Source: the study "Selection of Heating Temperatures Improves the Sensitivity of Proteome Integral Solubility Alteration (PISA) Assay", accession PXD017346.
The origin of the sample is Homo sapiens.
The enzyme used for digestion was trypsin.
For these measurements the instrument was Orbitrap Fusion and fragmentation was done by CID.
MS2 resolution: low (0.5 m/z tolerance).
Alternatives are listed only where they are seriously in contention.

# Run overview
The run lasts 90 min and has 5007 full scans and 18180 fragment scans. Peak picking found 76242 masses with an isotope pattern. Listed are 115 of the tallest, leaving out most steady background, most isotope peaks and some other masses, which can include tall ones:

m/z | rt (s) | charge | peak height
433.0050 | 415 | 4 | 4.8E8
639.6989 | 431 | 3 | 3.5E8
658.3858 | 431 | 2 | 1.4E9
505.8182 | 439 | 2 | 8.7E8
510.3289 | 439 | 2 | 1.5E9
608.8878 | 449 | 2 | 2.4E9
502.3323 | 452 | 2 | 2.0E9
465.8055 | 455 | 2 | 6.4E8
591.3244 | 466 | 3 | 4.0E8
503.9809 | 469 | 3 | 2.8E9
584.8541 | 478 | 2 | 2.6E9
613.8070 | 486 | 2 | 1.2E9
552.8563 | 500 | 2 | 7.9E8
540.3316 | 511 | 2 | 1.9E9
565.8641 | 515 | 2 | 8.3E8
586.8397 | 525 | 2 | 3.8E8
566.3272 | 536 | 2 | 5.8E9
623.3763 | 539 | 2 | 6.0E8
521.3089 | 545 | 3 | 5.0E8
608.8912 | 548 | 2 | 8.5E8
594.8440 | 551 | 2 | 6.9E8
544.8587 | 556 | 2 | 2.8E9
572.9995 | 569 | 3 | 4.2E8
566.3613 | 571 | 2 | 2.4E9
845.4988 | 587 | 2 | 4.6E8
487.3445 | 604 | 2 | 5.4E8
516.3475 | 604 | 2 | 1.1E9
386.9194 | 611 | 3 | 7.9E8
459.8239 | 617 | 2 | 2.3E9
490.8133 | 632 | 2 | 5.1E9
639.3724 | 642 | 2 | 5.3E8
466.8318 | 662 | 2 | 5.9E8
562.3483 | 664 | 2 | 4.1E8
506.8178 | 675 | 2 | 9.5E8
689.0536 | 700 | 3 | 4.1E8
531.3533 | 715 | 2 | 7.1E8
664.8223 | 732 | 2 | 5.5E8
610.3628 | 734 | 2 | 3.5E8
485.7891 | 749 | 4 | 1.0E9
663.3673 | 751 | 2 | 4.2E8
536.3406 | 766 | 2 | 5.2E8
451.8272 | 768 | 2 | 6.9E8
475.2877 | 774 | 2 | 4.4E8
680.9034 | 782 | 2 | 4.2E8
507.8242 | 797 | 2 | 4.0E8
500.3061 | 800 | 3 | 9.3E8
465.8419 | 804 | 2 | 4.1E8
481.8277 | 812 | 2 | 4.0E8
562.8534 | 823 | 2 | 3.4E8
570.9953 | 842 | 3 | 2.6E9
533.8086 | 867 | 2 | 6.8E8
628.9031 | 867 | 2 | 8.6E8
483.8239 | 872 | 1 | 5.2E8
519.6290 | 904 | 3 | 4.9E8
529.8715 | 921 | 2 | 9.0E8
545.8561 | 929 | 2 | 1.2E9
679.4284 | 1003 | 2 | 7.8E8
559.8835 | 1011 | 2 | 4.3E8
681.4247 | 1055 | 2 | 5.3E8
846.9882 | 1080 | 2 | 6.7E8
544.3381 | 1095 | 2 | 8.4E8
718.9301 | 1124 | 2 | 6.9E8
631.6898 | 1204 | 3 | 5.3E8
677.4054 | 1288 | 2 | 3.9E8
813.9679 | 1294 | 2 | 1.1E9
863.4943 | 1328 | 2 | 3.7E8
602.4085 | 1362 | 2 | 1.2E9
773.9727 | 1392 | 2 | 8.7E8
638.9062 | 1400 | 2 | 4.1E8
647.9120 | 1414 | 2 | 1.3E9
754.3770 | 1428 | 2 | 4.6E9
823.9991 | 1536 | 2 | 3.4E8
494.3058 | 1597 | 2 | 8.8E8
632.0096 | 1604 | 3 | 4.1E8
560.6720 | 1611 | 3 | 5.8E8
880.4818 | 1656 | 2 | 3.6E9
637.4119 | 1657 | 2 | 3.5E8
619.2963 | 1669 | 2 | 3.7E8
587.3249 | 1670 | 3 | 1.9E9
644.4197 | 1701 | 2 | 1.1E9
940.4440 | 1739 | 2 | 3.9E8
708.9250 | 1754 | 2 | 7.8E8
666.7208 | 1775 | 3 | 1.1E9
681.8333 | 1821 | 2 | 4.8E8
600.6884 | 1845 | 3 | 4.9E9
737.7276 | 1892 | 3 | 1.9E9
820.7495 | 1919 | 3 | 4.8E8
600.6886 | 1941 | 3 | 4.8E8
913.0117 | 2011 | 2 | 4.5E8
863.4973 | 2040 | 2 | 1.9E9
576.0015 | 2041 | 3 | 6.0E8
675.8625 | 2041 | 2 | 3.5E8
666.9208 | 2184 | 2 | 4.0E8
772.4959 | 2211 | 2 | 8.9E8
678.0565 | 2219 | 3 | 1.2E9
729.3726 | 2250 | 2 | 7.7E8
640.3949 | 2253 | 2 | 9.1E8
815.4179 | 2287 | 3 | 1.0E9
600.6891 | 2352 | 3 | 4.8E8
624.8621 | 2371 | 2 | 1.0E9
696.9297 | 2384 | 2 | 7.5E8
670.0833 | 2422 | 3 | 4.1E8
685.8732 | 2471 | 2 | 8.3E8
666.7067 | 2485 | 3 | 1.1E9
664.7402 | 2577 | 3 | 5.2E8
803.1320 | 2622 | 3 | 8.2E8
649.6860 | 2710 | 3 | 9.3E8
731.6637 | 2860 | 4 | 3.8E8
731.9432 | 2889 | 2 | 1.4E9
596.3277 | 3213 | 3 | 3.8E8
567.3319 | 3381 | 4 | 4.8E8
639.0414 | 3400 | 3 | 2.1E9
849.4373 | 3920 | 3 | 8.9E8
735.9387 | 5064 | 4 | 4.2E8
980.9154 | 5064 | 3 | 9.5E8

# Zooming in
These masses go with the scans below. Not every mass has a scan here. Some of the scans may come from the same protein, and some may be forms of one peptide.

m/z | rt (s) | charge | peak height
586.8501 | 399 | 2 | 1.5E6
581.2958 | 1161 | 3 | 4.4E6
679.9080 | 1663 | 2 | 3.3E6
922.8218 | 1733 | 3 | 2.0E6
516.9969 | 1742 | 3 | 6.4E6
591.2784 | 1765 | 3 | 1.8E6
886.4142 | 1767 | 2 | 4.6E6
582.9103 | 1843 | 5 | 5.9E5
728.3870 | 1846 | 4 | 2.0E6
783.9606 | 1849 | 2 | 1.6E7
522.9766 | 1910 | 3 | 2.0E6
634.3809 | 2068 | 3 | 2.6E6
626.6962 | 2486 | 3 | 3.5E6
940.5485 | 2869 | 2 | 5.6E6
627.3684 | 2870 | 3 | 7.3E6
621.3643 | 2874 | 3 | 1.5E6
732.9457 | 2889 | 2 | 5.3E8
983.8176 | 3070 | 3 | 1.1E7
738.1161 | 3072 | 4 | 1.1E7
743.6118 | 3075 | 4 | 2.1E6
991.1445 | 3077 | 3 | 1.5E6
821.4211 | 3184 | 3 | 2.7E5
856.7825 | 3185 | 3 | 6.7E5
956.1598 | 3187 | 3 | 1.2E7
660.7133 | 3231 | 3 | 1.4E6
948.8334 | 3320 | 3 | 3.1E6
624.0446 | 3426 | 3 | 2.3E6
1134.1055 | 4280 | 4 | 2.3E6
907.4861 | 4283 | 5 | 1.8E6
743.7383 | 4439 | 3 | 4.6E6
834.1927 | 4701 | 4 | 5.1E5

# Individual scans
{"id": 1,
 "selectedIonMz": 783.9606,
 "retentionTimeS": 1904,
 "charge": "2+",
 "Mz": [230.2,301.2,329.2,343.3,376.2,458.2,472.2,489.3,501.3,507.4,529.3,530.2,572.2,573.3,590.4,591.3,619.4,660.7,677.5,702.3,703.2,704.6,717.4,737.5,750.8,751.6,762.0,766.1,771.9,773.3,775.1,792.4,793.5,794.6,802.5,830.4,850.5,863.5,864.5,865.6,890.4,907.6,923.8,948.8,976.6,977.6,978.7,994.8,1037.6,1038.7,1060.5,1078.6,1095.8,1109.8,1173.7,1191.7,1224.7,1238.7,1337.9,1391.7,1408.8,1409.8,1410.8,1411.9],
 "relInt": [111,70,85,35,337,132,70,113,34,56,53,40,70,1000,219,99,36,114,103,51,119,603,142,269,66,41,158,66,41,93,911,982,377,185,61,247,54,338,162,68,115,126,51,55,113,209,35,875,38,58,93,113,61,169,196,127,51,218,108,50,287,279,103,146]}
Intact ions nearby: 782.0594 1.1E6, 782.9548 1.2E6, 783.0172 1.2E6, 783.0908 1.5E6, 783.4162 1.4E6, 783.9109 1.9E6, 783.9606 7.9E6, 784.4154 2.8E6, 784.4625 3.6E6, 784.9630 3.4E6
Annotated peaks: 301.2: a1, 329.2: b1, 376.2: y1, 458.2: b2, 489.3: y2, 573.3: b3, 590.4: y3, 591.3: y3 M+1, 717.4: b5, 737.5: y4, 775.1: prec-H2O 2+, 802.5: a6, 830.4: b6, 850.5: y5, 907.6: y6, 976.6: y7-H2O, 977.6: b7, 978.7: b7 M+1, 994.8: y7, 1060.5: b8-H2O, 1078.6: b8, 1109.8: y8, 1173.7: b9-H2O, 1191.7: b9, 1238.7: y9
Possible peptides:
  (tmt)-VEDSGIFTIK(tmt): 99%
Protein: Alpha-mannosidase 2 (MAN2A1, Q16706)

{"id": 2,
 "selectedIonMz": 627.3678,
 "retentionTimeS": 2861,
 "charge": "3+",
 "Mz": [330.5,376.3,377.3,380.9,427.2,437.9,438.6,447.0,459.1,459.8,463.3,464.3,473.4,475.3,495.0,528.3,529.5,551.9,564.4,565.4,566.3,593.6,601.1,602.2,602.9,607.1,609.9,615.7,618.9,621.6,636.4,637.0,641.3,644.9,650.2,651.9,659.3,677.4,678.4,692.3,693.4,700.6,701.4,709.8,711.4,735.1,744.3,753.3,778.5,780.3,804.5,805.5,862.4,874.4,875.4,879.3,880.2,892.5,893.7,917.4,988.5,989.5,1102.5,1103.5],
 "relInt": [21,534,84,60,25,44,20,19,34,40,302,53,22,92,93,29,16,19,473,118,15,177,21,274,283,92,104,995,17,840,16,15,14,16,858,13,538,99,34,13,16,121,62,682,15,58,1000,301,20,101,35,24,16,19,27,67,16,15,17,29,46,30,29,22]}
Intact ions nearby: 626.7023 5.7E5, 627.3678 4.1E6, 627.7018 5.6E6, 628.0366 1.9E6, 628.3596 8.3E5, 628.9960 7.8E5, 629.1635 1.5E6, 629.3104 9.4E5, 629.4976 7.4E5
Annotated peaks: 376.3: y1, 437.9: y6-H2O 2+, 463.3: y2, 464.3: y2 M+1, 473.4: y7-H2O 2+, 495.0: b7 2+, 564.4: y3, 565.4: y3 M+1, 593.6: b9-H2O 2+, 602.2: b9 2+, 621.6: prec-H2O 3+, 650.2: b10-H2O 2+, 659.3: b10 2+, 677.4: y4, 678.4: y4 M+1, 700.6: b11-H2O 2+, 709.8: b11 2+, 753.3: b12 2+, 778.5: y5, 804.5: b5, 805.5: b5 M+1, 892.5: y6, 917.4: b6, 988.5: b7, 989.5: b7 M+1, 1102.5: b8, 1103.5: b8 M+1
Possible peptides:
  (tmt)-FQIGELANTLTSK(tmt): 99%
Protein: Formin-binding protein 4 (FNBP4, Q8N3X1)

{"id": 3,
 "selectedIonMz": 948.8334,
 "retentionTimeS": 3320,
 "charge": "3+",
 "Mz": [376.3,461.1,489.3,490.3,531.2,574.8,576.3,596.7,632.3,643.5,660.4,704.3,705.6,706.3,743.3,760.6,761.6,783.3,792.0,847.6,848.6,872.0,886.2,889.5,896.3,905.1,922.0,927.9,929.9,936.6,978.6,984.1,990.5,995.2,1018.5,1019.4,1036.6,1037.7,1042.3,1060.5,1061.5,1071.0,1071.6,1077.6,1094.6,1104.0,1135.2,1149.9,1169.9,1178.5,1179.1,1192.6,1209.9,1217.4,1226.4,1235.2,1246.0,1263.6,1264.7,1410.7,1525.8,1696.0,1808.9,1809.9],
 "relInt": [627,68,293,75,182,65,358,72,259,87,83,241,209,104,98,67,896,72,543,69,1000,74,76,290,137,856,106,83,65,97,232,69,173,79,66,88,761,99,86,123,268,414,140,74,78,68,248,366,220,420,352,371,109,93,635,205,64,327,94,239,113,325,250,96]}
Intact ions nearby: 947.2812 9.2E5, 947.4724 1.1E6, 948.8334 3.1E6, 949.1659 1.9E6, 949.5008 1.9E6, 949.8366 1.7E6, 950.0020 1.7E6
Annotated peaks: 376.3: y1, 489.3: y2, 490.3: y2 M+1, 531.2: b3, 576.3: y3, 660.4: b4, 704.3: y4, 706.3: b11 2+, 761.6: y5, 848.6: b14 2+, 889.5: y6, 905.1: b15 2+, 927.9: y15 2+, 978.6: b16 2+, 990.5: b7, 1018.5: y7-H2O, 1036.6: y7, 1037.7: y7 M+1, 1061.5: b8, 1071.0: b18 2+, 1135.2: b19 2+, 1149.9: y8, 1169.9: b20-H2O 2+, 1178.5: b20 2+, 1192.6: b9, 1226.4: b21-H2O 2+, 1235.2: b21 2+, 1263.6: b10, 1410.7: b11, 1525.8: b12, 1808.9: b15, 1809.9: b15 M+1
Possible peptides:
  (tmt)-SVDETTQAMAFDGIIFQGQSLK(tmt): 99%
Protein: Splicing factor U2AF 65 kDa subunit (U2AF2, P26368)

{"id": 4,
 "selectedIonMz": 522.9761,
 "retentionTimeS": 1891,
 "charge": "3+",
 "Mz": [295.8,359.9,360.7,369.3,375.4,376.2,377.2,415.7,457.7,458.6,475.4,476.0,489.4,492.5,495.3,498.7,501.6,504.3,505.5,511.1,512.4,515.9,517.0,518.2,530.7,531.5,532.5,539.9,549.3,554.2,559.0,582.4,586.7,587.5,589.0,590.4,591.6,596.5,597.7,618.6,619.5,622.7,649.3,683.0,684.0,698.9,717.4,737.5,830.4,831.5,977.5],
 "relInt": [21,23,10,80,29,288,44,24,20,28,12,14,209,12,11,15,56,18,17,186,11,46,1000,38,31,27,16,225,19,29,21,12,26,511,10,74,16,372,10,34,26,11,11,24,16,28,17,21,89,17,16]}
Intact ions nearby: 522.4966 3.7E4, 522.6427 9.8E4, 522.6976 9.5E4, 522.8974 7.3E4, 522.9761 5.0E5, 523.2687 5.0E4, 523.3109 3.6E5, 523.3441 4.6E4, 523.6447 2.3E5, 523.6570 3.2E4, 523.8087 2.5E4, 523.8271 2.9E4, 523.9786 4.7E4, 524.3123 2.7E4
The same neutral mass as scan 1, in a different charge state and at about the same time. Recurring here: scan 1's b6, b7, y1, y3 and y4.
Annotated peaks: 295.8: y3 2+, 369.3: y4 2+, 376.2: y1, 377.2: y1 M+1, 415.7: b6 2+, 489.4: y2 or b7 2+, 517.0: prec-H2O 3+, 530.7: b8-H2O 2+, 539.9: b8 2+, 587.5: b9-H2O 2+, 590.4: y3, 596.5: b9 2+, 737.5: y4, 830.4: b6, 831.5: b6 M+1, 977.5: b7
Possible peptides:
  (tmt)-VEDSGIFTIK(tmt): 99%
Protein: Alpha-mannosidase 2 (MAN2A1, Q16706)

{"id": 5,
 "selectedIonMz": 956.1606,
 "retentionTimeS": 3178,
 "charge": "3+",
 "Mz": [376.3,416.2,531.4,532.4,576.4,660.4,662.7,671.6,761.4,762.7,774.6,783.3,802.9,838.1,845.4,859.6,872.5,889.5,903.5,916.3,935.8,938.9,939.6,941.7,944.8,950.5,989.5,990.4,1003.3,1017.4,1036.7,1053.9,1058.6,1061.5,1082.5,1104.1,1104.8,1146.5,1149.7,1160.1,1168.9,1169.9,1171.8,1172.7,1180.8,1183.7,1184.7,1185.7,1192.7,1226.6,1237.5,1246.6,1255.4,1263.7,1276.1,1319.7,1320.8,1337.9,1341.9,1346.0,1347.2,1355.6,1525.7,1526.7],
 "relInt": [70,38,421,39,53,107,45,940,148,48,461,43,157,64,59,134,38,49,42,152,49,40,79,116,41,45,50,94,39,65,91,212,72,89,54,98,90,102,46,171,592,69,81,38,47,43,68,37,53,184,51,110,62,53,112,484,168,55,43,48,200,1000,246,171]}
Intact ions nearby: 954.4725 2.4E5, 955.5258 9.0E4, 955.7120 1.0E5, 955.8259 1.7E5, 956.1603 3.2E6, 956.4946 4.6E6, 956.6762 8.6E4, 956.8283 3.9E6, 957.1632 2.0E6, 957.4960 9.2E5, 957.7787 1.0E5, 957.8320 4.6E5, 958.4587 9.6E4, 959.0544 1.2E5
Annotated peaks: none
Possible peptides: unassigned

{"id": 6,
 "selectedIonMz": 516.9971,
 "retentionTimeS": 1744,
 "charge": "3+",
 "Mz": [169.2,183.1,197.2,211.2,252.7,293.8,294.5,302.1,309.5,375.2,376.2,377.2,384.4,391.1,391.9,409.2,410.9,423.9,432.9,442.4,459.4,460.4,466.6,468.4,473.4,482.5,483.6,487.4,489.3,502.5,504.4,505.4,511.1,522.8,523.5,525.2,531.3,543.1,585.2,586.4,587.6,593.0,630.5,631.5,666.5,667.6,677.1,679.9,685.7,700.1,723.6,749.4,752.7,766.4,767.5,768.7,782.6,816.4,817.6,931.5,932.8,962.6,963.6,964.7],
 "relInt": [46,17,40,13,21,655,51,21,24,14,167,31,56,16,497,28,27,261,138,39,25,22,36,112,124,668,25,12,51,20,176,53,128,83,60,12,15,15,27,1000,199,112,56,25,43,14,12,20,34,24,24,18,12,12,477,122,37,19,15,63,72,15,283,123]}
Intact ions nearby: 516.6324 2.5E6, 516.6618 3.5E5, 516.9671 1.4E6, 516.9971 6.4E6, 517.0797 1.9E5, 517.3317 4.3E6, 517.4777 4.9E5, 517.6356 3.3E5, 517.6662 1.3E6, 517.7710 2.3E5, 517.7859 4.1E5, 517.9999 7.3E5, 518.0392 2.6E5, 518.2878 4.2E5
Annotated peaks: 293.8: y3 2+, 376.2: y1, 377.2: y1 M+1, 384.4: b5 2+, 391.9: y5 2+, 423.9: b6-H2O 2+, 432.9: b6 2+, 442.4: y6 2+, 473.4: b7-H2O 2+, 482.5: b7 2+, 489.3: y2, 511.1: prec-H2O 3+, 586.4: y3, 666.5: b4, 667.6: b4 M+1, 767.5: b5, 782.6: y5, 963.6: b7, 964.7: b7 M+1
Possible peptides:
  (tmt)-EPPLTPVPLK(tmt): 99%
Protein: DNA polymerase alpha catalytic subunit (POLA1, P09884)

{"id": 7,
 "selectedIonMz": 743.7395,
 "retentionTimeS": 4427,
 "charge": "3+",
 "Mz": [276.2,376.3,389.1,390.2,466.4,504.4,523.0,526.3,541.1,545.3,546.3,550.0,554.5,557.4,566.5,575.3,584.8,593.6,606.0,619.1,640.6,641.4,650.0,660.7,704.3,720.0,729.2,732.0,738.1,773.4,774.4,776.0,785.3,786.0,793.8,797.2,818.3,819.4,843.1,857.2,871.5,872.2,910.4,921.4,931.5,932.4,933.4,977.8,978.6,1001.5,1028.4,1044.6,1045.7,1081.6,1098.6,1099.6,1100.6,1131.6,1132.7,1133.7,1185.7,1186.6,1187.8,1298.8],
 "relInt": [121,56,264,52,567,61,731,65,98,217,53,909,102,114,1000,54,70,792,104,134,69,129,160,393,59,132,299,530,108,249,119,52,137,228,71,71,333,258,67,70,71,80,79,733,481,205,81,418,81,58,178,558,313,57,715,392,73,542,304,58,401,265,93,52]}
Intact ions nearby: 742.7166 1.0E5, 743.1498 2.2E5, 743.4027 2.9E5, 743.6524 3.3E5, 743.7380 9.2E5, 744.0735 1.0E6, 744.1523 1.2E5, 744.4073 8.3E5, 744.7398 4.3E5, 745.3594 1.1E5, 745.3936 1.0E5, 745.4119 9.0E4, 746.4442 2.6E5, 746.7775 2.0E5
Annotated peaks: 276.2: y2, 389.1: y3, 390.2: y3 M+1, 466.4: b6 2+, 545.3: y5, 546.3: y5 M+1, 550.0: y10 2+, 593.6: y11 2+, 606.0: b9-H2O 2+, 641.4: y12-NH3 2+ or y12-H2O 2+, 650.0: y12 2+, 704.3: b4, 720.0: b11-H2O 2+, 729.2: b11 2+, 738.1: prec-H2O 3+, 773.4: y7, 774.4: y7 M+1, 785.3: b12 2+, 818.3: b5, 843.1: b13 2+, 871.5: b14 2+, 921.4: b15 2+, 931.5: b6, 932.4: b6 M+1, 977.8: b16 2+, 1001.5: y9, 1028.4: b17 2+, 1044.6: b7, 1045.7: b7 M+1, 1081.6: y10-NH3, 1098.6: y10, 1099.6: y10 M+1, 1131.6: b8, 1132.7: b8 M+1, 1185.7: y11, 1186.6: y11 M+1, 1298.8: y12
Possible peptides:
  (tmt)-DMIDNLLSPDLIDGVLTR: 99%
Protein: Glia-derived nexin (SERPINE2, P07093)

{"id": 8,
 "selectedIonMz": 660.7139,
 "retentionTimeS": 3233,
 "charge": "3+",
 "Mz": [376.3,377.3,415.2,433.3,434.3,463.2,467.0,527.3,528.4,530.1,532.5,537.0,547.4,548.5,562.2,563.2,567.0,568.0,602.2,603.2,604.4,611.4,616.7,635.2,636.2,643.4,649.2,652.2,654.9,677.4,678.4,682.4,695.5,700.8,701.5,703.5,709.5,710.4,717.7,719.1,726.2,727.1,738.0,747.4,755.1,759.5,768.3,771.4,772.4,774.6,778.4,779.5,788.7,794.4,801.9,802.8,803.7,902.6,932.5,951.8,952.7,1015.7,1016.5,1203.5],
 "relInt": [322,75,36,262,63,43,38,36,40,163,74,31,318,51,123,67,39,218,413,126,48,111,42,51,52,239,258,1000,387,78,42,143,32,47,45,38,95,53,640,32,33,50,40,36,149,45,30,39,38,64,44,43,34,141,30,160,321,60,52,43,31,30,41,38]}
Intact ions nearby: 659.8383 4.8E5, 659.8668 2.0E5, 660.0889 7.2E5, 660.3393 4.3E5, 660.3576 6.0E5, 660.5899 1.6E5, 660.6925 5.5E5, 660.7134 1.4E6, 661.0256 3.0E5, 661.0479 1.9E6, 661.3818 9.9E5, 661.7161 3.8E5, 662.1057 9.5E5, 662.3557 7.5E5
Annotated peaks: 376.3: y1, 377.3: y1 M+1, 433.3: y2, 434.3: y2 M+1, 532.5: b7 2+, 547.4: y3, 548.5: y3 M+1, 568.0: b8 2+, 602.2: b9-H2O 2+, 611.4: b9 2+, 643.4: y4-NH3, 652.2: b10-H2O 2+, 654.9: prec-H2O 3+, 717.7: b11 2+, 738.0: y12 2+, 759.5: y5, 774.6: b12 2+, 794.4: y13 2+, 802.8: b13 2+, 932.5: b6
Possible peptides:
  (tmt)-YISPEIMASVLNGK(tmt): 99%
Protein: M-phase inducer phosphatase 1 (CDC25A, P30304)

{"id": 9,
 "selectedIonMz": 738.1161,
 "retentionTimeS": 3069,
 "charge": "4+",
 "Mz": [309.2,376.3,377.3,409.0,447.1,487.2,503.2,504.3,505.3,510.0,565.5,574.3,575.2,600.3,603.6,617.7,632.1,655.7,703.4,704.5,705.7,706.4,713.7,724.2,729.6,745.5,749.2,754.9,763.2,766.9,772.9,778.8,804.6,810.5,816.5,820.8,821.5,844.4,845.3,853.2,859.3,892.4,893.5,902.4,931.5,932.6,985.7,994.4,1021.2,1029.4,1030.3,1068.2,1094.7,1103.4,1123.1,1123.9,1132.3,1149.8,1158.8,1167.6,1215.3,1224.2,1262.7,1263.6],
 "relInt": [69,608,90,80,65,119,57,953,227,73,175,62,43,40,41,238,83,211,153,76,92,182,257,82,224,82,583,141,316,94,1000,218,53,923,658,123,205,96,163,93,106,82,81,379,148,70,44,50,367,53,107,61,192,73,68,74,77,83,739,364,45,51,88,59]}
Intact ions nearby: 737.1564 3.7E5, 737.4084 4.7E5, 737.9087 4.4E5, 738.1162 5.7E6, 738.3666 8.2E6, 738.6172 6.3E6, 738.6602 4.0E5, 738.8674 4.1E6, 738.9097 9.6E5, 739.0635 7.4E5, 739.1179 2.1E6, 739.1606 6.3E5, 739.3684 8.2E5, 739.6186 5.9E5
Annotated peaks: 309.2: y3 2+, 376.3: y1, 377.3: y1 M+1, 503.2: b2, 504.3: y2, 505.3: y2 M+1, 574.3: b8 2+, 632.1: b9 2+, 703.4: b4, 704.5: b4 M+1, 745.5: y5, 763.2: y12 2+, 816.5: b5, 820.8: b12 2+, 844.4: y13 2+, 902.4: y14 2+, 931.5: b6, 932.6: b6 M+1, 1123.9: y18 2+, 1149.8: y9, 1224.2: y20 2+, 1262.7: b9, 1263.6: b9 M+1
Possible peptides:
  (tmt)-LC(cam)SLLDSEDYNTC(cam)EGAFGALQK(tmt): 99%
Protein: Transportin-1 (TNPO1, Q92973)

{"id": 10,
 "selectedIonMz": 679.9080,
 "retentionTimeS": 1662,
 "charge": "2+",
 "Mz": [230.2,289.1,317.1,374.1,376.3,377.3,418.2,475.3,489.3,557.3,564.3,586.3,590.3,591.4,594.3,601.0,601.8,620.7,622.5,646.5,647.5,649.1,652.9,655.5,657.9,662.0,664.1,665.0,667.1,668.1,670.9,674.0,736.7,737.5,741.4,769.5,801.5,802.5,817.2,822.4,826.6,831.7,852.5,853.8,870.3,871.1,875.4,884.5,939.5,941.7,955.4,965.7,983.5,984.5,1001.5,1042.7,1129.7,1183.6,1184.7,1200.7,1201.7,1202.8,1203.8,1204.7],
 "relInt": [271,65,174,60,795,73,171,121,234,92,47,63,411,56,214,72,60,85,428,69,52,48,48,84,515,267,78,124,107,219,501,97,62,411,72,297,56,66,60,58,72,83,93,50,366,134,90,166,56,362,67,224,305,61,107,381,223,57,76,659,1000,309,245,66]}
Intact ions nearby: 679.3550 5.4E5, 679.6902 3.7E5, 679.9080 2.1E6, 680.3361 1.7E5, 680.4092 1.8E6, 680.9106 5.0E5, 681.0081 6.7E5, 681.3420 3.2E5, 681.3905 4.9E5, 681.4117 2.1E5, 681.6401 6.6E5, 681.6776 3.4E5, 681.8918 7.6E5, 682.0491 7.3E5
Annotated peaks: 289.1: a1, 317.1: b1, 376.3: y1, 377.3: y1 M+1, 418.2: b2, 475.3: b3, 489.3: y2, 590.3: y3, 591.4: y3 M+1, 594.3: a4, 622.5: b4, 670.9: prec-H2O 2+, 737.5: y4, 741.4: a5, 769.5: b5, 852.5: b6-H2O, 870.3: b6, 871.1: b6 M+1, 884.5: y5, 941.7: y6, 955.4: a7, 965.7: b7-H2O, 983.5: b7, 984.5: b7 M+1, 1042.7: y7
Possible peptides:
  (tmt)-STGFFTIK(tmt): 99%
Protein: Fanconi anemia group B protein (FANCB, Q8NB91)

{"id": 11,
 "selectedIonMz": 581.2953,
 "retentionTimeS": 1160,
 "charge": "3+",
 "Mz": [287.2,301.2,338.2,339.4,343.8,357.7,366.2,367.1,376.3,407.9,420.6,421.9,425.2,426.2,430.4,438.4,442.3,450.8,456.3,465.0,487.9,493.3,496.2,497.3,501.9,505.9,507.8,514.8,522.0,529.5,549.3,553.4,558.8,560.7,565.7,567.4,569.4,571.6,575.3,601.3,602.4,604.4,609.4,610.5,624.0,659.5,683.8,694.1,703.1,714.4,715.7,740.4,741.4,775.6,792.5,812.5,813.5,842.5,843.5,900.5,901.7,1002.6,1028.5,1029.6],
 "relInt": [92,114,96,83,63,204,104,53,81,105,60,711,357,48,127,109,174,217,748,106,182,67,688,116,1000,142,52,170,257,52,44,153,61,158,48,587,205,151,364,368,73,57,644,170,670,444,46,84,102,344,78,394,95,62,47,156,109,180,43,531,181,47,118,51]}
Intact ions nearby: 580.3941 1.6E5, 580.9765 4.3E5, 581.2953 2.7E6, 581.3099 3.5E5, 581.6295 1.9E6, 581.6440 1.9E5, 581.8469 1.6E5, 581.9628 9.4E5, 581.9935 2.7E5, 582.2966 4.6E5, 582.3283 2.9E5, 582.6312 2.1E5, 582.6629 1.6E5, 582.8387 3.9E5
Annotated peaks: 301.2: b3 2+, 338.2: y2, 357.7: b4 2+, 421.9: b5 2+, 425.2: y3, 426.2: y3 M+1, 438.4: b2, 450.8: y7 2+, 496.2: y4, 497.3: y4 M+1, 501.9: b6 2+, 505.9: y8-H2O 2+, 514.8: y8 2+, 567.4: b7 2+, 571.6: y9 2+, 575.3: prec-H2O 3+, 601.3: b3, 602.4: b3 M+1, 609.4: y5, 610.5: y5 M+1, 624.0: b8 2+, 659.5: b9 2+, 694.1: b10-H2O 2+, 703.1: b10 2+, 714.4: b4, 740.4: y6, 741.4: y6 M+1, 775.6: b11-H2O 2+, 842.5: b5, 843.5: b5 M+1, 900.5: y7, 1002.6: b6, 1028.5: y8, 1029.6: y8 M+1
Possible peptides:
  (tmt)-HAYLQC(cam)MLASYR: 99%
Protein: Stalled ribosome sensor GCN1 (GCN1, Q92616)

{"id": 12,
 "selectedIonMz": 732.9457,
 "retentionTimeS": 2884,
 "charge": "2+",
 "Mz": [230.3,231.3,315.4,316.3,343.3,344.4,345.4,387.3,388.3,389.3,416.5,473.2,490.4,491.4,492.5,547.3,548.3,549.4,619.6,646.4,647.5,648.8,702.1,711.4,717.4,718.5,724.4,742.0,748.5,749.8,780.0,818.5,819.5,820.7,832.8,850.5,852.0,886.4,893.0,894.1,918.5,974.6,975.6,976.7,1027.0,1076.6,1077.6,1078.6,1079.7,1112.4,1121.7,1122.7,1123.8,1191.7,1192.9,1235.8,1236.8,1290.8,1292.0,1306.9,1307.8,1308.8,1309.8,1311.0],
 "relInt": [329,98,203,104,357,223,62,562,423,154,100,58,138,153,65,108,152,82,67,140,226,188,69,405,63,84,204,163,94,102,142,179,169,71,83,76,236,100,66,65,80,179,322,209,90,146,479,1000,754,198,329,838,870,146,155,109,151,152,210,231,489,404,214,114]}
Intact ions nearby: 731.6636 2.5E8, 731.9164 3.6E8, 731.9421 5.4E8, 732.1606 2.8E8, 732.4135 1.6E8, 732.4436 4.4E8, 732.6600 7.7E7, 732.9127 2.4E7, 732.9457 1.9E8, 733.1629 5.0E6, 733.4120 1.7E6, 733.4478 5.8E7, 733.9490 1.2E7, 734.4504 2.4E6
Annotated peaks: 315.4: a1, 343.3: b1, 473.2: b2-NH3, 490.4: b2, 548.3: y3, 646.4: b4, 647.5: y4, 718.5: y5, 818.5: b6, 975.6: y8, 976.7: y8 M+1, 1122.7: y9
Possible peptides:
  (tmt)-LFVGTAVDGK(tmt): 90%
  (tmt)-LFGVTAVDGK(tmt): 10%
Two adjacent residues could be the other way round.
Protein: Plexin-A3 (PLXNA3, P51805)

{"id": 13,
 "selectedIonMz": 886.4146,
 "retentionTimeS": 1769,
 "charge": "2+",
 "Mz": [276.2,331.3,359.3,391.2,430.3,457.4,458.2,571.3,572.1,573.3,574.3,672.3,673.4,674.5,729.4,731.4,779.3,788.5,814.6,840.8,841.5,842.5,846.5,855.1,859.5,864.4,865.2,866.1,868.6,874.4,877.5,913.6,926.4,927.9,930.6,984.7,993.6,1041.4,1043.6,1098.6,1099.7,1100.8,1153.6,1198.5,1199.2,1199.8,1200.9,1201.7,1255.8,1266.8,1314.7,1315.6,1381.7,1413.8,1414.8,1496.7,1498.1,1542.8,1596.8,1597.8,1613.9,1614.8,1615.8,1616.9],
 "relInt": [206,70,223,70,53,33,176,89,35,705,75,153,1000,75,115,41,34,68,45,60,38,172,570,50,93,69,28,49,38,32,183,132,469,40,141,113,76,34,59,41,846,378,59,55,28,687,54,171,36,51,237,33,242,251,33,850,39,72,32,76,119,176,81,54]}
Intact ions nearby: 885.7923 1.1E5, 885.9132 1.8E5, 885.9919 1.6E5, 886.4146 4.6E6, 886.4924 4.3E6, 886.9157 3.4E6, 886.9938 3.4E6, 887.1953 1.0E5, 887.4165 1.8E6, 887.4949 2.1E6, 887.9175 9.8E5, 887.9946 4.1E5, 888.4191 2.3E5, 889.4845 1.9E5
Annotated peaks: 276.2: y2, 331.3: a1, 359.3: b1, 391.2: y3, 430.3: a2, 458.2: b2, 571.3: b3, 572.1: b3 M+1, 731.4: b4, 779.3: y6, 846.5: b5, 877.5: prec-H2O 2+, 926.4: y7, 993.6: b6, 1041.4: y8, 1153.6: b7, 1201.7: y9, 1266.8: b8, 1314.7: y10, 1315.6: y10 M+1, 1381.7: b9, 1413.8: y11, 1414.8: y11 M+1, 1496.7: b10, 1597.8: b11
Possible peptides:
  (tmt)-EVLC(cam)DFC(cam)LDDTR: 99%
Protein: Tripartite motif-containing protein 16 (TRIM16, O95361)

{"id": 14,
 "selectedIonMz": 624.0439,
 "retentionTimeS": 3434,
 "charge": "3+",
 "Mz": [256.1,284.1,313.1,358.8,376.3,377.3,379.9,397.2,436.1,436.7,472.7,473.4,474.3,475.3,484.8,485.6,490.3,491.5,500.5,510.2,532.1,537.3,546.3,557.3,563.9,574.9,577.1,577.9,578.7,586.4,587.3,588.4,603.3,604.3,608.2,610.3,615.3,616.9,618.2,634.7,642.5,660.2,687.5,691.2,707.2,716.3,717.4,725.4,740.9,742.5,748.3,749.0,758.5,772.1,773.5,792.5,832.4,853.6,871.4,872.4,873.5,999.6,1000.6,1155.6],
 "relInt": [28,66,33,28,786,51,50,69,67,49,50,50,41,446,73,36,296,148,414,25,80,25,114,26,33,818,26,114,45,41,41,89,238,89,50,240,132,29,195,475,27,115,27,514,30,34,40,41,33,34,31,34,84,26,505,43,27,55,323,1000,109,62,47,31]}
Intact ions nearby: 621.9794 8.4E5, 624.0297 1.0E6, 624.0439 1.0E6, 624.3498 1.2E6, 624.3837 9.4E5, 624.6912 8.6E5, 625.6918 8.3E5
Annotated peaks: 358.8: y4 2+, 376.3: y1, 377.3: y1 M+1, 379.9: b6 2+, 484.8: b8 2+, 490.3: y2, 500.5: y6 2+, 546.3: a4, 577.9: b9 2+, 586.4: y3-NH3, 603.3: y3, 604.3: y3 M+1, 618.2: prec-H2O 3+, 634.7: b10 2+, 691.2: b11 2+, 758.5: b6, 792.5: y12 2+, 871.4: b7, 999.6: y6, 1000.6: y6 M+1
Possible peptides:
  (tmt)-GEGTLALPWLLNK(tmt): 99%
Protein: Plexin-A3 (PLXNA3, P51805)

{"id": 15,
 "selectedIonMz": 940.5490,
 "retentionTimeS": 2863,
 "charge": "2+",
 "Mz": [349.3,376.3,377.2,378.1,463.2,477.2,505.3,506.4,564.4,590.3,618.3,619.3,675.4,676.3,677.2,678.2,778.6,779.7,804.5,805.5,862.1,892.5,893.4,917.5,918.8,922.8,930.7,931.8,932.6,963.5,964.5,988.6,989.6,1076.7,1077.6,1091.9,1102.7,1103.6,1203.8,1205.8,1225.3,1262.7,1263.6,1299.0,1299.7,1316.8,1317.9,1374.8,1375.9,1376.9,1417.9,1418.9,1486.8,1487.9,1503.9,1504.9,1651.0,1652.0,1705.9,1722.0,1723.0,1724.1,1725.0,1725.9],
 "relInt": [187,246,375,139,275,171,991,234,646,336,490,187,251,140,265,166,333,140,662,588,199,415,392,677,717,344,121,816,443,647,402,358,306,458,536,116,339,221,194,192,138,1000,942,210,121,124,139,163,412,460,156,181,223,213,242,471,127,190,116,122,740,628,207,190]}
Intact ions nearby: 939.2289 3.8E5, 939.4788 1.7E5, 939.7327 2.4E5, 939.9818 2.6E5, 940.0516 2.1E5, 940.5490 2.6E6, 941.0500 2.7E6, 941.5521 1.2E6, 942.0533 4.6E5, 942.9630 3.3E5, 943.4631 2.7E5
The same neutral mass as scan 2, in a different charge state and at about the same time. The peaks in common include that scan's b7, b8, y1, y2, y3, y4, y5 and y6.
Annotated peaks: 349.3: a1, 376.3: y1, 377.2: b1, 463.2: y2, 477.2: a2, 505.3: b2, 506.4: b2 M+1, 564.4: y3, 590.3: a3, 618.3: b3, 619.3: b3 M+1, 675.4: b4, 676.3: b4 M+1, 677.2: y4, 778.6: y5, 779.7: y5 M+1, 804.5: b5, 892.5: y6, 917.5: b6, 931.8: prec-H2O 2+, 963.5: y7, 964.5: y7 M+1, 988.6: b7, 1076.7: y8, 1102.7: b8, 1103.6: b8 M+1, 1203.8: b9, 1205.8: y9, 1262.7: y10, 1263.6: y10 M+1, 1316.8: b10, 1375.9: y11, 1417.9: b11, 1486.8: b12-H2O or y12-NH3, 1503.9: y12, 1504.9: b12
Possible peptides:
  (tmt)-FQIGELANTLTSK(tmt): 99%
Protein: Formin-binding protein 4 (FNBP4, Q8N3X1)

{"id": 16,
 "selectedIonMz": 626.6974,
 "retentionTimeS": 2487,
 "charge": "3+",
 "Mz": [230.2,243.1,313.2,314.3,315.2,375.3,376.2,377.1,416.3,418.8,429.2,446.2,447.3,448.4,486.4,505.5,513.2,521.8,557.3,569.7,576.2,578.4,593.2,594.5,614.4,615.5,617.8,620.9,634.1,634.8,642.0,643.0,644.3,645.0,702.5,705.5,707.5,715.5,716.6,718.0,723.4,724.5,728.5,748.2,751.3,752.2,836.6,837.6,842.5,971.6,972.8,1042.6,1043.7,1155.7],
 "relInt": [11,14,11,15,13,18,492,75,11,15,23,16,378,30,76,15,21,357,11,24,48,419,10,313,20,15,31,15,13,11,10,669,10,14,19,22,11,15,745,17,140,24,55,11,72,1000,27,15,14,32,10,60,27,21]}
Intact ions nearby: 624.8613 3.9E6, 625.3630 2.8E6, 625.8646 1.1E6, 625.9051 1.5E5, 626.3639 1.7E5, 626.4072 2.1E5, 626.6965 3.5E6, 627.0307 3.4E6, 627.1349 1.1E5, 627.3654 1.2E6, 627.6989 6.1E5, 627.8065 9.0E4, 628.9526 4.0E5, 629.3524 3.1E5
Annotated peaks: 376.2: y1, 377.1: y1 M+1, 447.3: y2, 448.4: y2 M+1, 521.8: b8 2+, 578.4: b9 2+, 594.5: y3, 643.0: b10 2+, 705.5: y4-H2O, 716.6: b11 2+, 723.4: y4, 724.5: y4 M+1, 728.5: b5, 752.2: b12 2+, 836.6: y5, 837.6: y5 M+1, 842.5: b6, 971.6: b7, 1042.6: b8, 1043.7: b8 M+1, 1155.7: b9
Possible peptides:
  (tmt)-AVNTLNEALEFAK(tmt): 99%
Protein: Carbamoyl-phosphate synthase [ammonia], mitochondrial (CPS1, P31327)

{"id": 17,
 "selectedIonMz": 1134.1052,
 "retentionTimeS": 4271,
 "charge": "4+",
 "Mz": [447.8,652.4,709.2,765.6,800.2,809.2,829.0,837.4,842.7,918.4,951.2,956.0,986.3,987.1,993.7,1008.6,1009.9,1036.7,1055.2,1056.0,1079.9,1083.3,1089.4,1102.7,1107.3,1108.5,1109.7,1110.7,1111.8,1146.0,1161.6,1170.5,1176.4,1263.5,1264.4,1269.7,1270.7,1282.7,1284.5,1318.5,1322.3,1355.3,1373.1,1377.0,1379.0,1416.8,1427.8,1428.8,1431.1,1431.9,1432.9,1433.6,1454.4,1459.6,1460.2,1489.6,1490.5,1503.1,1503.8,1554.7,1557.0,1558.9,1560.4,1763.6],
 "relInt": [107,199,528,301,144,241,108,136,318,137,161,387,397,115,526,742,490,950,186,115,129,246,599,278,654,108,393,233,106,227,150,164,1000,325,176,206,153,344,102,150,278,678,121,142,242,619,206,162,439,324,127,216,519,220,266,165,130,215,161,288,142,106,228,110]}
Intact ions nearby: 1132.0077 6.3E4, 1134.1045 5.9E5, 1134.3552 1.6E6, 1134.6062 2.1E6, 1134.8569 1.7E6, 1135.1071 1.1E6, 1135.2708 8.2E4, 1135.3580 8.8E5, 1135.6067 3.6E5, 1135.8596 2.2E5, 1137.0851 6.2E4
Annotated peaks: 447.8: b5 2+, 652.4: b9 2+, 709.2: b10 2+, 765.6: b11 2+, 809.2: b12 2+, 837.4: b13 2+, 842.7: b20 3+, 986.3: b16 2+, 1008.6: y9, 1055.2: b26 3+, 1109.7: y10, 1110.7: y10 M+1, 1263.5: b20 2+, 1269.7: y11, 1270.7: y11 M+1, 1416.8: b10, 1427.8: y13, 1428.8: y13 M+1, 1431.1: y25 2+, 1459.6: y26 2+, 1489.6: b24 2+, 1503.1: y27 2+, 1557.0: y14, 1763.6: b29 2+
Possible peptides:
  (tmt)-TRYEDVNPVLLSGPEAPWRDPELLEGTC(cam)TPVQLVALIR: 99%
Protein: Multiple inositol polyphosphate phosphatase 1 (MINPP1, Q9UNW1)

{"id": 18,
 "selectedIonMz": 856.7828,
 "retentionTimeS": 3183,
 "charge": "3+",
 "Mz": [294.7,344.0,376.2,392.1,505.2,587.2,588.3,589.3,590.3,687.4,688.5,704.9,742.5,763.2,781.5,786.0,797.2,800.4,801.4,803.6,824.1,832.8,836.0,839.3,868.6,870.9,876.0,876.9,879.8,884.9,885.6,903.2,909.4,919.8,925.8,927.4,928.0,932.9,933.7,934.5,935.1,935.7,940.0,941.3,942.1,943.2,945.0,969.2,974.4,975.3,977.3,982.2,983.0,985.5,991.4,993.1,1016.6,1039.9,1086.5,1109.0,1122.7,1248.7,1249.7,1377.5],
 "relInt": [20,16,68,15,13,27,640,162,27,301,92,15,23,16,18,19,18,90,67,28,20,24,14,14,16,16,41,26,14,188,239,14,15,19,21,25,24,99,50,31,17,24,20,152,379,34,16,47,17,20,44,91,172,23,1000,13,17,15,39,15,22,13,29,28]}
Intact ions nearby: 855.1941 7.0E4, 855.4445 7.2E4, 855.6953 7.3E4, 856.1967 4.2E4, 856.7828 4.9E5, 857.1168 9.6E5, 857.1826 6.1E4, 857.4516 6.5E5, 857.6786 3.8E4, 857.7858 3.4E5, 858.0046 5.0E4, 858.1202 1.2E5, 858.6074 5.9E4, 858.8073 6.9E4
Annotated peaks: 294.7: y3 2+, 376.2: y1, 588.3: y3, 687.4: y4, 688.5: y4 M+1, 742.5: y10 2+, 800.4: y5, 803.6: b13 2+, 876.0: b14-H2O 2+, 884.9: b14 2+, 932.9: b15-NH3 2+ or b15-H2O 2+, 941.3: b15 2+, 982.2: b16-H2O 2+ or b16-NH3 2+, 991.4: b16 2+, 1377.5: b11
Possible peptides:
  NEFLLLHAFYENNYIVPDK(tmt): 99%
Protein: DNA polymerase alpha catalytic subunit (POLA1, P09884)

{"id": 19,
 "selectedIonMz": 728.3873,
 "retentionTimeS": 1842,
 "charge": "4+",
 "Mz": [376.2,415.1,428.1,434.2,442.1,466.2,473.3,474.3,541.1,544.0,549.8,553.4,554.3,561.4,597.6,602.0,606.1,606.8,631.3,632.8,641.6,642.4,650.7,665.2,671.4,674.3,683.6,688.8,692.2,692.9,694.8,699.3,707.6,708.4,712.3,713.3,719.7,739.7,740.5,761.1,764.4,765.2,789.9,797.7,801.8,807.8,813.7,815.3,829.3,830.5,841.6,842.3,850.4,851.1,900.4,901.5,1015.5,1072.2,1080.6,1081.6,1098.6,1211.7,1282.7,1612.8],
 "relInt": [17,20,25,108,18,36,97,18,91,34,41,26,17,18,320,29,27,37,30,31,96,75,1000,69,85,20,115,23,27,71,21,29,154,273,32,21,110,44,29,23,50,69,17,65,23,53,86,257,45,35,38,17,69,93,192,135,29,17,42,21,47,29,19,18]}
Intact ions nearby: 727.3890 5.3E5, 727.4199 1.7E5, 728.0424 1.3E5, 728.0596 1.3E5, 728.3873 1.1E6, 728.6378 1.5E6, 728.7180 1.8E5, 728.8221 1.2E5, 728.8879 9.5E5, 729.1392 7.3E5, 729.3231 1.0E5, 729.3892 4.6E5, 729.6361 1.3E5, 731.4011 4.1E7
Annotated peaks: 376.2: y1, 434.2: y6 2+, 473.3: y2, 474.3: y2 M+1, 597.6: b8-H2O 2+, 602.0: y9 2+, 631.3: y4, 650.7: y10 2+, 671.4: y17 3+, 707.6: y11 2+, 764.4: y12 2+, 813.7: b20 3+, 815.3: y13 2+, 829.3: b4, 841.6: y14-H2O 2+, 900.4: b5, 901.5: b5 M+1, 1080.6: b7-H2O, 1081.6: b7-H2O M+1, 1098.6: b7, 1211.7: b8
Possible peptides:
  (tmt)-YC(cam)FEAPTLATLDPPHTVHSAPK(tmt): 99%
Protein: DNA repair and recombination protein RAD54B (RAD54B, Q9Y620)

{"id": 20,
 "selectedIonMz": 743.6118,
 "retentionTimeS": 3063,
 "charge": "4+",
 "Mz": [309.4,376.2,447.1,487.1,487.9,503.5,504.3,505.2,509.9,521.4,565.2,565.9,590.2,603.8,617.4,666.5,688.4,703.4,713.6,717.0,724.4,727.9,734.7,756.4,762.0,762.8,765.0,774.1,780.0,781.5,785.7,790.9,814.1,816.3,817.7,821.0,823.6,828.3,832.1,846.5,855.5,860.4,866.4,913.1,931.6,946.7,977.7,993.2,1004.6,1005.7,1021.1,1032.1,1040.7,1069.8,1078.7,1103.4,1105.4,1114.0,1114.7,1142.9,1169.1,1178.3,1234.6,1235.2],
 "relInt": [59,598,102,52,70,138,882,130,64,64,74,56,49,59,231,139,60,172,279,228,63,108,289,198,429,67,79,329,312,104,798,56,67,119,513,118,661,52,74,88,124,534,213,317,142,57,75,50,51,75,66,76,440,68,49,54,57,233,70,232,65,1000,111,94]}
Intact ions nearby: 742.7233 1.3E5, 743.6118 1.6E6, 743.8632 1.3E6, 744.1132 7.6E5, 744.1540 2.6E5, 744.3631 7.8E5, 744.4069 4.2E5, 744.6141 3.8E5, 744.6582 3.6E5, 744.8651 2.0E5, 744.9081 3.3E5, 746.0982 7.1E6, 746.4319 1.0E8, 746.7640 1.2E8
Against scan 9, this peptide measures about 21.98 Da heavier. Recurring here: that scan's b2, b4, b5, b6, b12 2+, y1, y2 and y3 2+. Shifted by that mass, divided by the ion's charge: scan 9's y12 2+ to 774.1, y13 2+ to 855.5, y14 2+ to 913.1, y20 2+ to 1235.2.
Annotated peaks: 309.4: y3 2+, 376.2: y1, 447.1: y6 2+, 503.5: b2, 504.3: y2, 505.2: y2 M+1, 590.2: b3, 617.4: y3, 666.5: y10 2+, 688.4: y4, 703.4: b4, 713.6: b10 2+, 717.0: y11 2+, 765.0: y12-H2O 2+, 774.1: y12 2+, 816.3: b5, 821.0: b12 2+, 846.5: y13-H2O 2+, 855.5: y13 2+, 913.1: y14 2+, 931.6: b6, 977.7: y15 2+, 1021.1: y16 2+, 1040.7: b16 2+, 1078.7: y17 2+, 1114.0: b17 2+, 1142.9: b18 2+, 1169.1: b19-H2O 2+, 1178.3: b19 2+, 1234.6: b20 2+ or a9, 1235.2: y20 2+
Possible peptides:
  (tmt)-LC(cam)SLLDSEDYNTC(cam)EGAFGALQK(tmt), carrying a sodium ion in place of a proton (+21.982 Da) at an undetermined site: 90%
Protein: Transportin-1 (TNPO1, Q92973)

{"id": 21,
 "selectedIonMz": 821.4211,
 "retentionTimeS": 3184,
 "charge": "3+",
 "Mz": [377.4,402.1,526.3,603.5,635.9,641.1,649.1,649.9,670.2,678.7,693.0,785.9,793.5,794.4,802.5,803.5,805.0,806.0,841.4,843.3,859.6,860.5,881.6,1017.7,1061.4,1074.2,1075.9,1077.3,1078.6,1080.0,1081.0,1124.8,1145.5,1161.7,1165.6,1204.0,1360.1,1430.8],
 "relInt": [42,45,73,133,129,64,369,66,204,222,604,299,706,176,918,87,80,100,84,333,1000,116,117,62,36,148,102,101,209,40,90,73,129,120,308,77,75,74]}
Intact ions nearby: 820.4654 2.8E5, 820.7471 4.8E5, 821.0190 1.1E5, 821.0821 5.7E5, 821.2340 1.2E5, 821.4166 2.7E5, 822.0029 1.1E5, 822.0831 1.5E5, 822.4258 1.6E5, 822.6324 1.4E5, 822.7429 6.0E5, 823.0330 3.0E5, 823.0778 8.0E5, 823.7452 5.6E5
Annotated peaks: 603.5: a4, 649.1: b10 2+, 678.7: y5, 693.0: b11 2+, 793.5: y14-H2O 2+, 802.5: y14 2+, 841.4: b6-H2O, 859.6: b6, 860.5: b6 M+1, 1078.6: y9, 1165.6: y10
Possible peptides:
  (tmt)-SGWAIDPFGHSPTMAYLLNR: 90%
Protein: Alpha-mannosidase 2 (MAN2A1, Q16706)

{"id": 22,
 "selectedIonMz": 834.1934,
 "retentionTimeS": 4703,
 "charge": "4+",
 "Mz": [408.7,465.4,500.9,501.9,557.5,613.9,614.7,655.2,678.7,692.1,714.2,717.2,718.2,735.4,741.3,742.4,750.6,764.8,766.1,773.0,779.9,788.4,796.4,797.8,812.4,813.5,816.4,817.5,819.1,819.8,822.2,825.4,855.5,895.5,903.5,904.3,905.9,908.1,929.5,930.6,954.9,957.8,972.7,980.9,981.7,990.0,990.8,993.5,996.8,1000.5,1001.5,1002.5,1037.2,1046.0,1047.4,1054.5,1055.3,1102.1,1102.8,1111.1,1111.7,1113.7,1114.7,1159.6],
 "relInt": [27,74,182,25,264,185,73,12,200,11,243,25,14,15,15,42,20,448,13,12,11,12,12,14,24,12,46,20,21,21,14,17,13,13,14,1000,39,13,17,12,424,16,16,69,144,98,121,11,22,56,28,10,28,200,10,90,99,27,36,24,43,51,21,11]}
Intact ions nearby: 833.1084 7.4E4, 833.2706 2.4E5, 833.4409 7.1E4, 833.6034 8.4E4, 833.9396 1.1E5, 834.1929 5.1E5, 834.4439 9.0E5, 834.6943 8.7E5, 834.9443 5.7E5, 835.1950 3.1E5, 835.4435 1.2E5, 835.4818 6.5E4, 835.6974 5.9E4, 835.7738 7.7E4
Annotated peaks: 500.9: b8 2+, 557.5: b9 2+, 613.9: b10 2+, 678.7: b11 2+, 714.2: b12 2+, 717.2: b5, 718.2: b5 M+1, 764.8: b13 2+, 816.4: b6, 817.5: b6 M+1, 904.3: y17 2+, 954.9: y18 2+, 990.0: y19 2+, 1000.5: b8, 1001.5: b8 M+1, 1046.0: y20-NH3 2+ or y20-H2O 2+, 1054.5: y20 2+, 1102.1: y21-H2O 2+, 1111.1: y21 2+, 1113.7: b9, 1114.7: b9 M+1
Possible peptides:
  (tmt)-MGVEAVIALLEATPDTPAC(cam)VVSLNGNHAVR: 90%
Protein: ATP-dependent 6-phosphofructokinase, platelet type (PFKP, Q01813)

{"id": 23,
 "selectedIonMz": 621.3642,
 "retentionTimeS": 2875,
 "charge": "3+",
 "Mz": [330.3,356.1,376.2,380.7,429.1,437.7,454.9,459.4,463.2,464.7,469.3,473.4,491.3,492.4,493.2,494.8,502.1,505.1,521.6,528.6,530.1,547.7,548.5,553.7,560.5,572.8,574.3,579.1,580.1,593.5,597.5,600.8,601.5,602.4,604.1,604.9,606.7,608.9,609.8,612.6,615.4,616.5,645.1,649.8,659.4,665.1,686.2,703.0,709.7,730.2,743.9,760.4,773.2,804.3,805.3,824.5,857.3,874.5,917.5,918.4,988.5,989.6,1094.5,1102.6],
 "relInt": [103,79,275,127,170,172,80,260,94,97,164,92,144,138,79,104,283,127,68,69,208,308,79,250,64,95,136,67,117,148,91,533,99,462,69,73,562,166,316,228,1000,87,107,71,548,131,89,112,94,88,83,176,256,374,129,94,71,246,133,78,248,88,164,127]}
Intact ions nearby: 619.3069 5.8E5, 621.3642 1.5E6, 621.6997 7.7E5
Relative to scan 2, the neutral mass is about 18.01 Da lighter. Shared peaks include scan 2's b5, b6, b7, b7 2+, b8, b9 2+, y1 and y2. Shifted by that mass: scan 2's y4 to 659.4, y5 to 760.4, y6 to 874.5.
Annotated peaks: 330.3: y4 2+, 376.2: y1, 380.7: y5 2+, 437.7: y6 2+, 459.4: b6 2+, 463.2: y2, 473.4: y7 2+, 494.8: b7 2+, 530.1: y8 2+, 593.5: b9-H2O 2+, 602.4: b9 2+, 615.4: prec-H2O 3+, 649.8: b10-H2O 2+, 659.4: y4, 743.9: b12 2+ or y12 2+, 760.4: y5, 804.3: b5, 805.3: b5 M+1, 874.5: y6, 917.5: b6, 918.4: b6 M+1, 988.5: b7, 989.6: b7 M+1, 1102.6: b8
Possible peptides:
  (tmt)-FQIGELANTLT(-h2o)SK(tmt): 75%
  (tmt)-FQIGELANTLTS(-h2o)K(tmt): 15%
Too few site-determining ions to place the modification firmly.
Protein: Formin-binding protein 4 (FNBP4, Q8N3X1)

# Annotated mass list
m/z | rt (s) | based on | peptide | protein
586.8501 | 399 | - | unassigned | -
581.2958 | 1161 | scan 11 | (tmt)-HAYLQC(cam)MLASYR | GCN1
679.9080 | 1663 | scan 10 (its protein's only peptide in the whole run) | (tmt)-STGFFTIK(tmt) | FANCB (rests on one peptide)
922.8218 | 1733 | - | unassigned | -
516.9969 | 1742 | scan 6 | (tmt)-EPPLTPVPLK(tmt) | POLA1
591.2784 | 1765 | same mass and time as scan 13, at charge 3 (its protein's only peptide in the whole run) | (tmt)-EVLC(cam)DFC(cam)LDDTR | TRIM16 (rests on one peptide)
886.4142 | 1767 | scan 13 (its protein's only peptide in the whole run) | (tmt)-EVLC(cam)DFC(cam)LDDTR | TRIM16 (rests on one peptide)
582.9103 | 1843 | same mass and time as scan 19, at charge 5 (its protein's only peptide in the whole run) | (tmt)-YC(cam)FEAPTLATLDPPHTVHSAPK(tmt) | RAD54B (rests on one peptide)
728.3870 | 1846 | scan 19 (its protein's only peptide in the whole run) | (tmt)-YC(cam)FEAPTLATLDPPHTVHSAPK(tmt) | RAD54B (rests on one peptide)
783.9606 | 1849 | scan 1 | (tmt)-VEDSGIFTIK(tmt) | MAN2A1
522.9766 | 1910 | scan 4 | (tmt)-VEDSGIFTIK(tmt) | MAN2A1
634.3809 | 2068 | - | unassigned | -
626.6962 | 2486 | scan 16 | (tmt)-AVNTLNEALEFAK(tmt) | CPS1
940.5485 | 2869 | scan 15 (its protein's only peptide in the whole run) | (tmt)-FQIGELANTLTSK(tmt) | FNBP4 (rests on one peptide)
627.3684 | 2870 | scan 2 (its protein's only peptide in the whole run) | (tmt)-FQIGELANTLTSK(tmt) | FNBP4 (rests on one peptide)
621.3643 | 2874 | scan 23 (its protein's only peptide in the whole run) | (tmt)-FQIGELANTLT(-h2o)SK(tmt) (site uncertain) | FNBP4 (rests on one peptide)
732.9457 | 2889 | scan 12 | (tmt)-LFVGTAVDGK(tmt) | PLXNA3
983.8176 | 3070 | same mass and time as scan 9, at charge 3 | (tmt)-LC(cam)SLLDSEDYNTC(cam)EGAFGALQK(tmt) | TNPO1
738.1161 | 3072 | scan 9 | (tmt)-LC(cam)SLLDSEDYNTC(cam)EGAFGALQK(tmt) | TNPO1
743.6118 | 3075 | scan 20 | (tmt)-LC(cam)SLLDSEDYNTC(cam)EGAFGALQK(tmt) with a sodium ion in place of a proton (+21.982 Da) (unlocalised) | TNPO1
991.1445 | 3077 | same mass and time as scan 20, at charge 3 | (tmt)-LC(cam)SLLDSEDYNTC(cam)EGAFGALQK(tmt) + a sodium ion in place of a proton (+21.982 Da) (site open) | TNPO1
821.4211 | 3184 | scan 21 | (tmt)-SGWAIDPFGHSPTMAYLLNR | MAN2A1
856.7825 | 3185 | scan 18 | NEFLLLHAFYENNYIVPDK(tmt) | POLA1
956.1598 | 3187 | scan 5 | unassigned | -
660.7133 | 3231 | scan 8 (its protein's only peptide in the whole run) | (tmt)-YISPEIMASVLNGK(tmt) | CDC25A (rests on one peptide)
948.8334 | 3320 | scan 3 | (tmt)-SVDETTQAMAFDGIIFQGQSLK(tmt) | U2AF2
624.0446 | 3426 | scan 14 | (tmt)-GEGTLALPWLLNK(tmt) | PLXNA3
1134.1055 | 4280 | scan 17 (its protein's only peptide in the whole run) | (tmt)-TRYEDVNPVLLSGPEAPWRDPELLEGTC(cam)TPVQLVALIR | MINPP1 (rests on one peptide)
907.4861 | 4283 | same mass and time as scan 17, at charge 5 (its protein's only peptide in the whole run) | (tmt)-TRYEDVNPVLLSGPEAPWRDPELLEGTC(cam)TPVQLVALIR | MINPP1 (rests on one peptide)
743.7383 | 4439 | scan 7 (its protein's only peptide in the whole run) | (tmt)-DMIDNLLSPDLIDGVLTR | SERPINE2 (rests on one peptide)
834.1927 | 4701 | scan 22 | (tmt)-MGVEAVIALLEATPDTPAC(cam)VVSLNGNHAVR | PFKP

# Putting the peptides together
- Scans 1, 4 and 21: 2 peptides of Alpha-mannosidase 2 (MAN2A1, Q16706). These scans cover residues 284-303 and 740-749 of its 1144 residues.
- Scans 6 and 18: 2 peptides of DNA polymerase alpha catalytic subunit (POLA1, P09884). These scans cover residues 215-224 and 788-806 of its 1462 residues.
- Scans 12 and 14: 2 peptides of Plexin-A3 (PLXNA3, P51805). These scans cover residues 165-174 and 359-371 of its 1871 residues.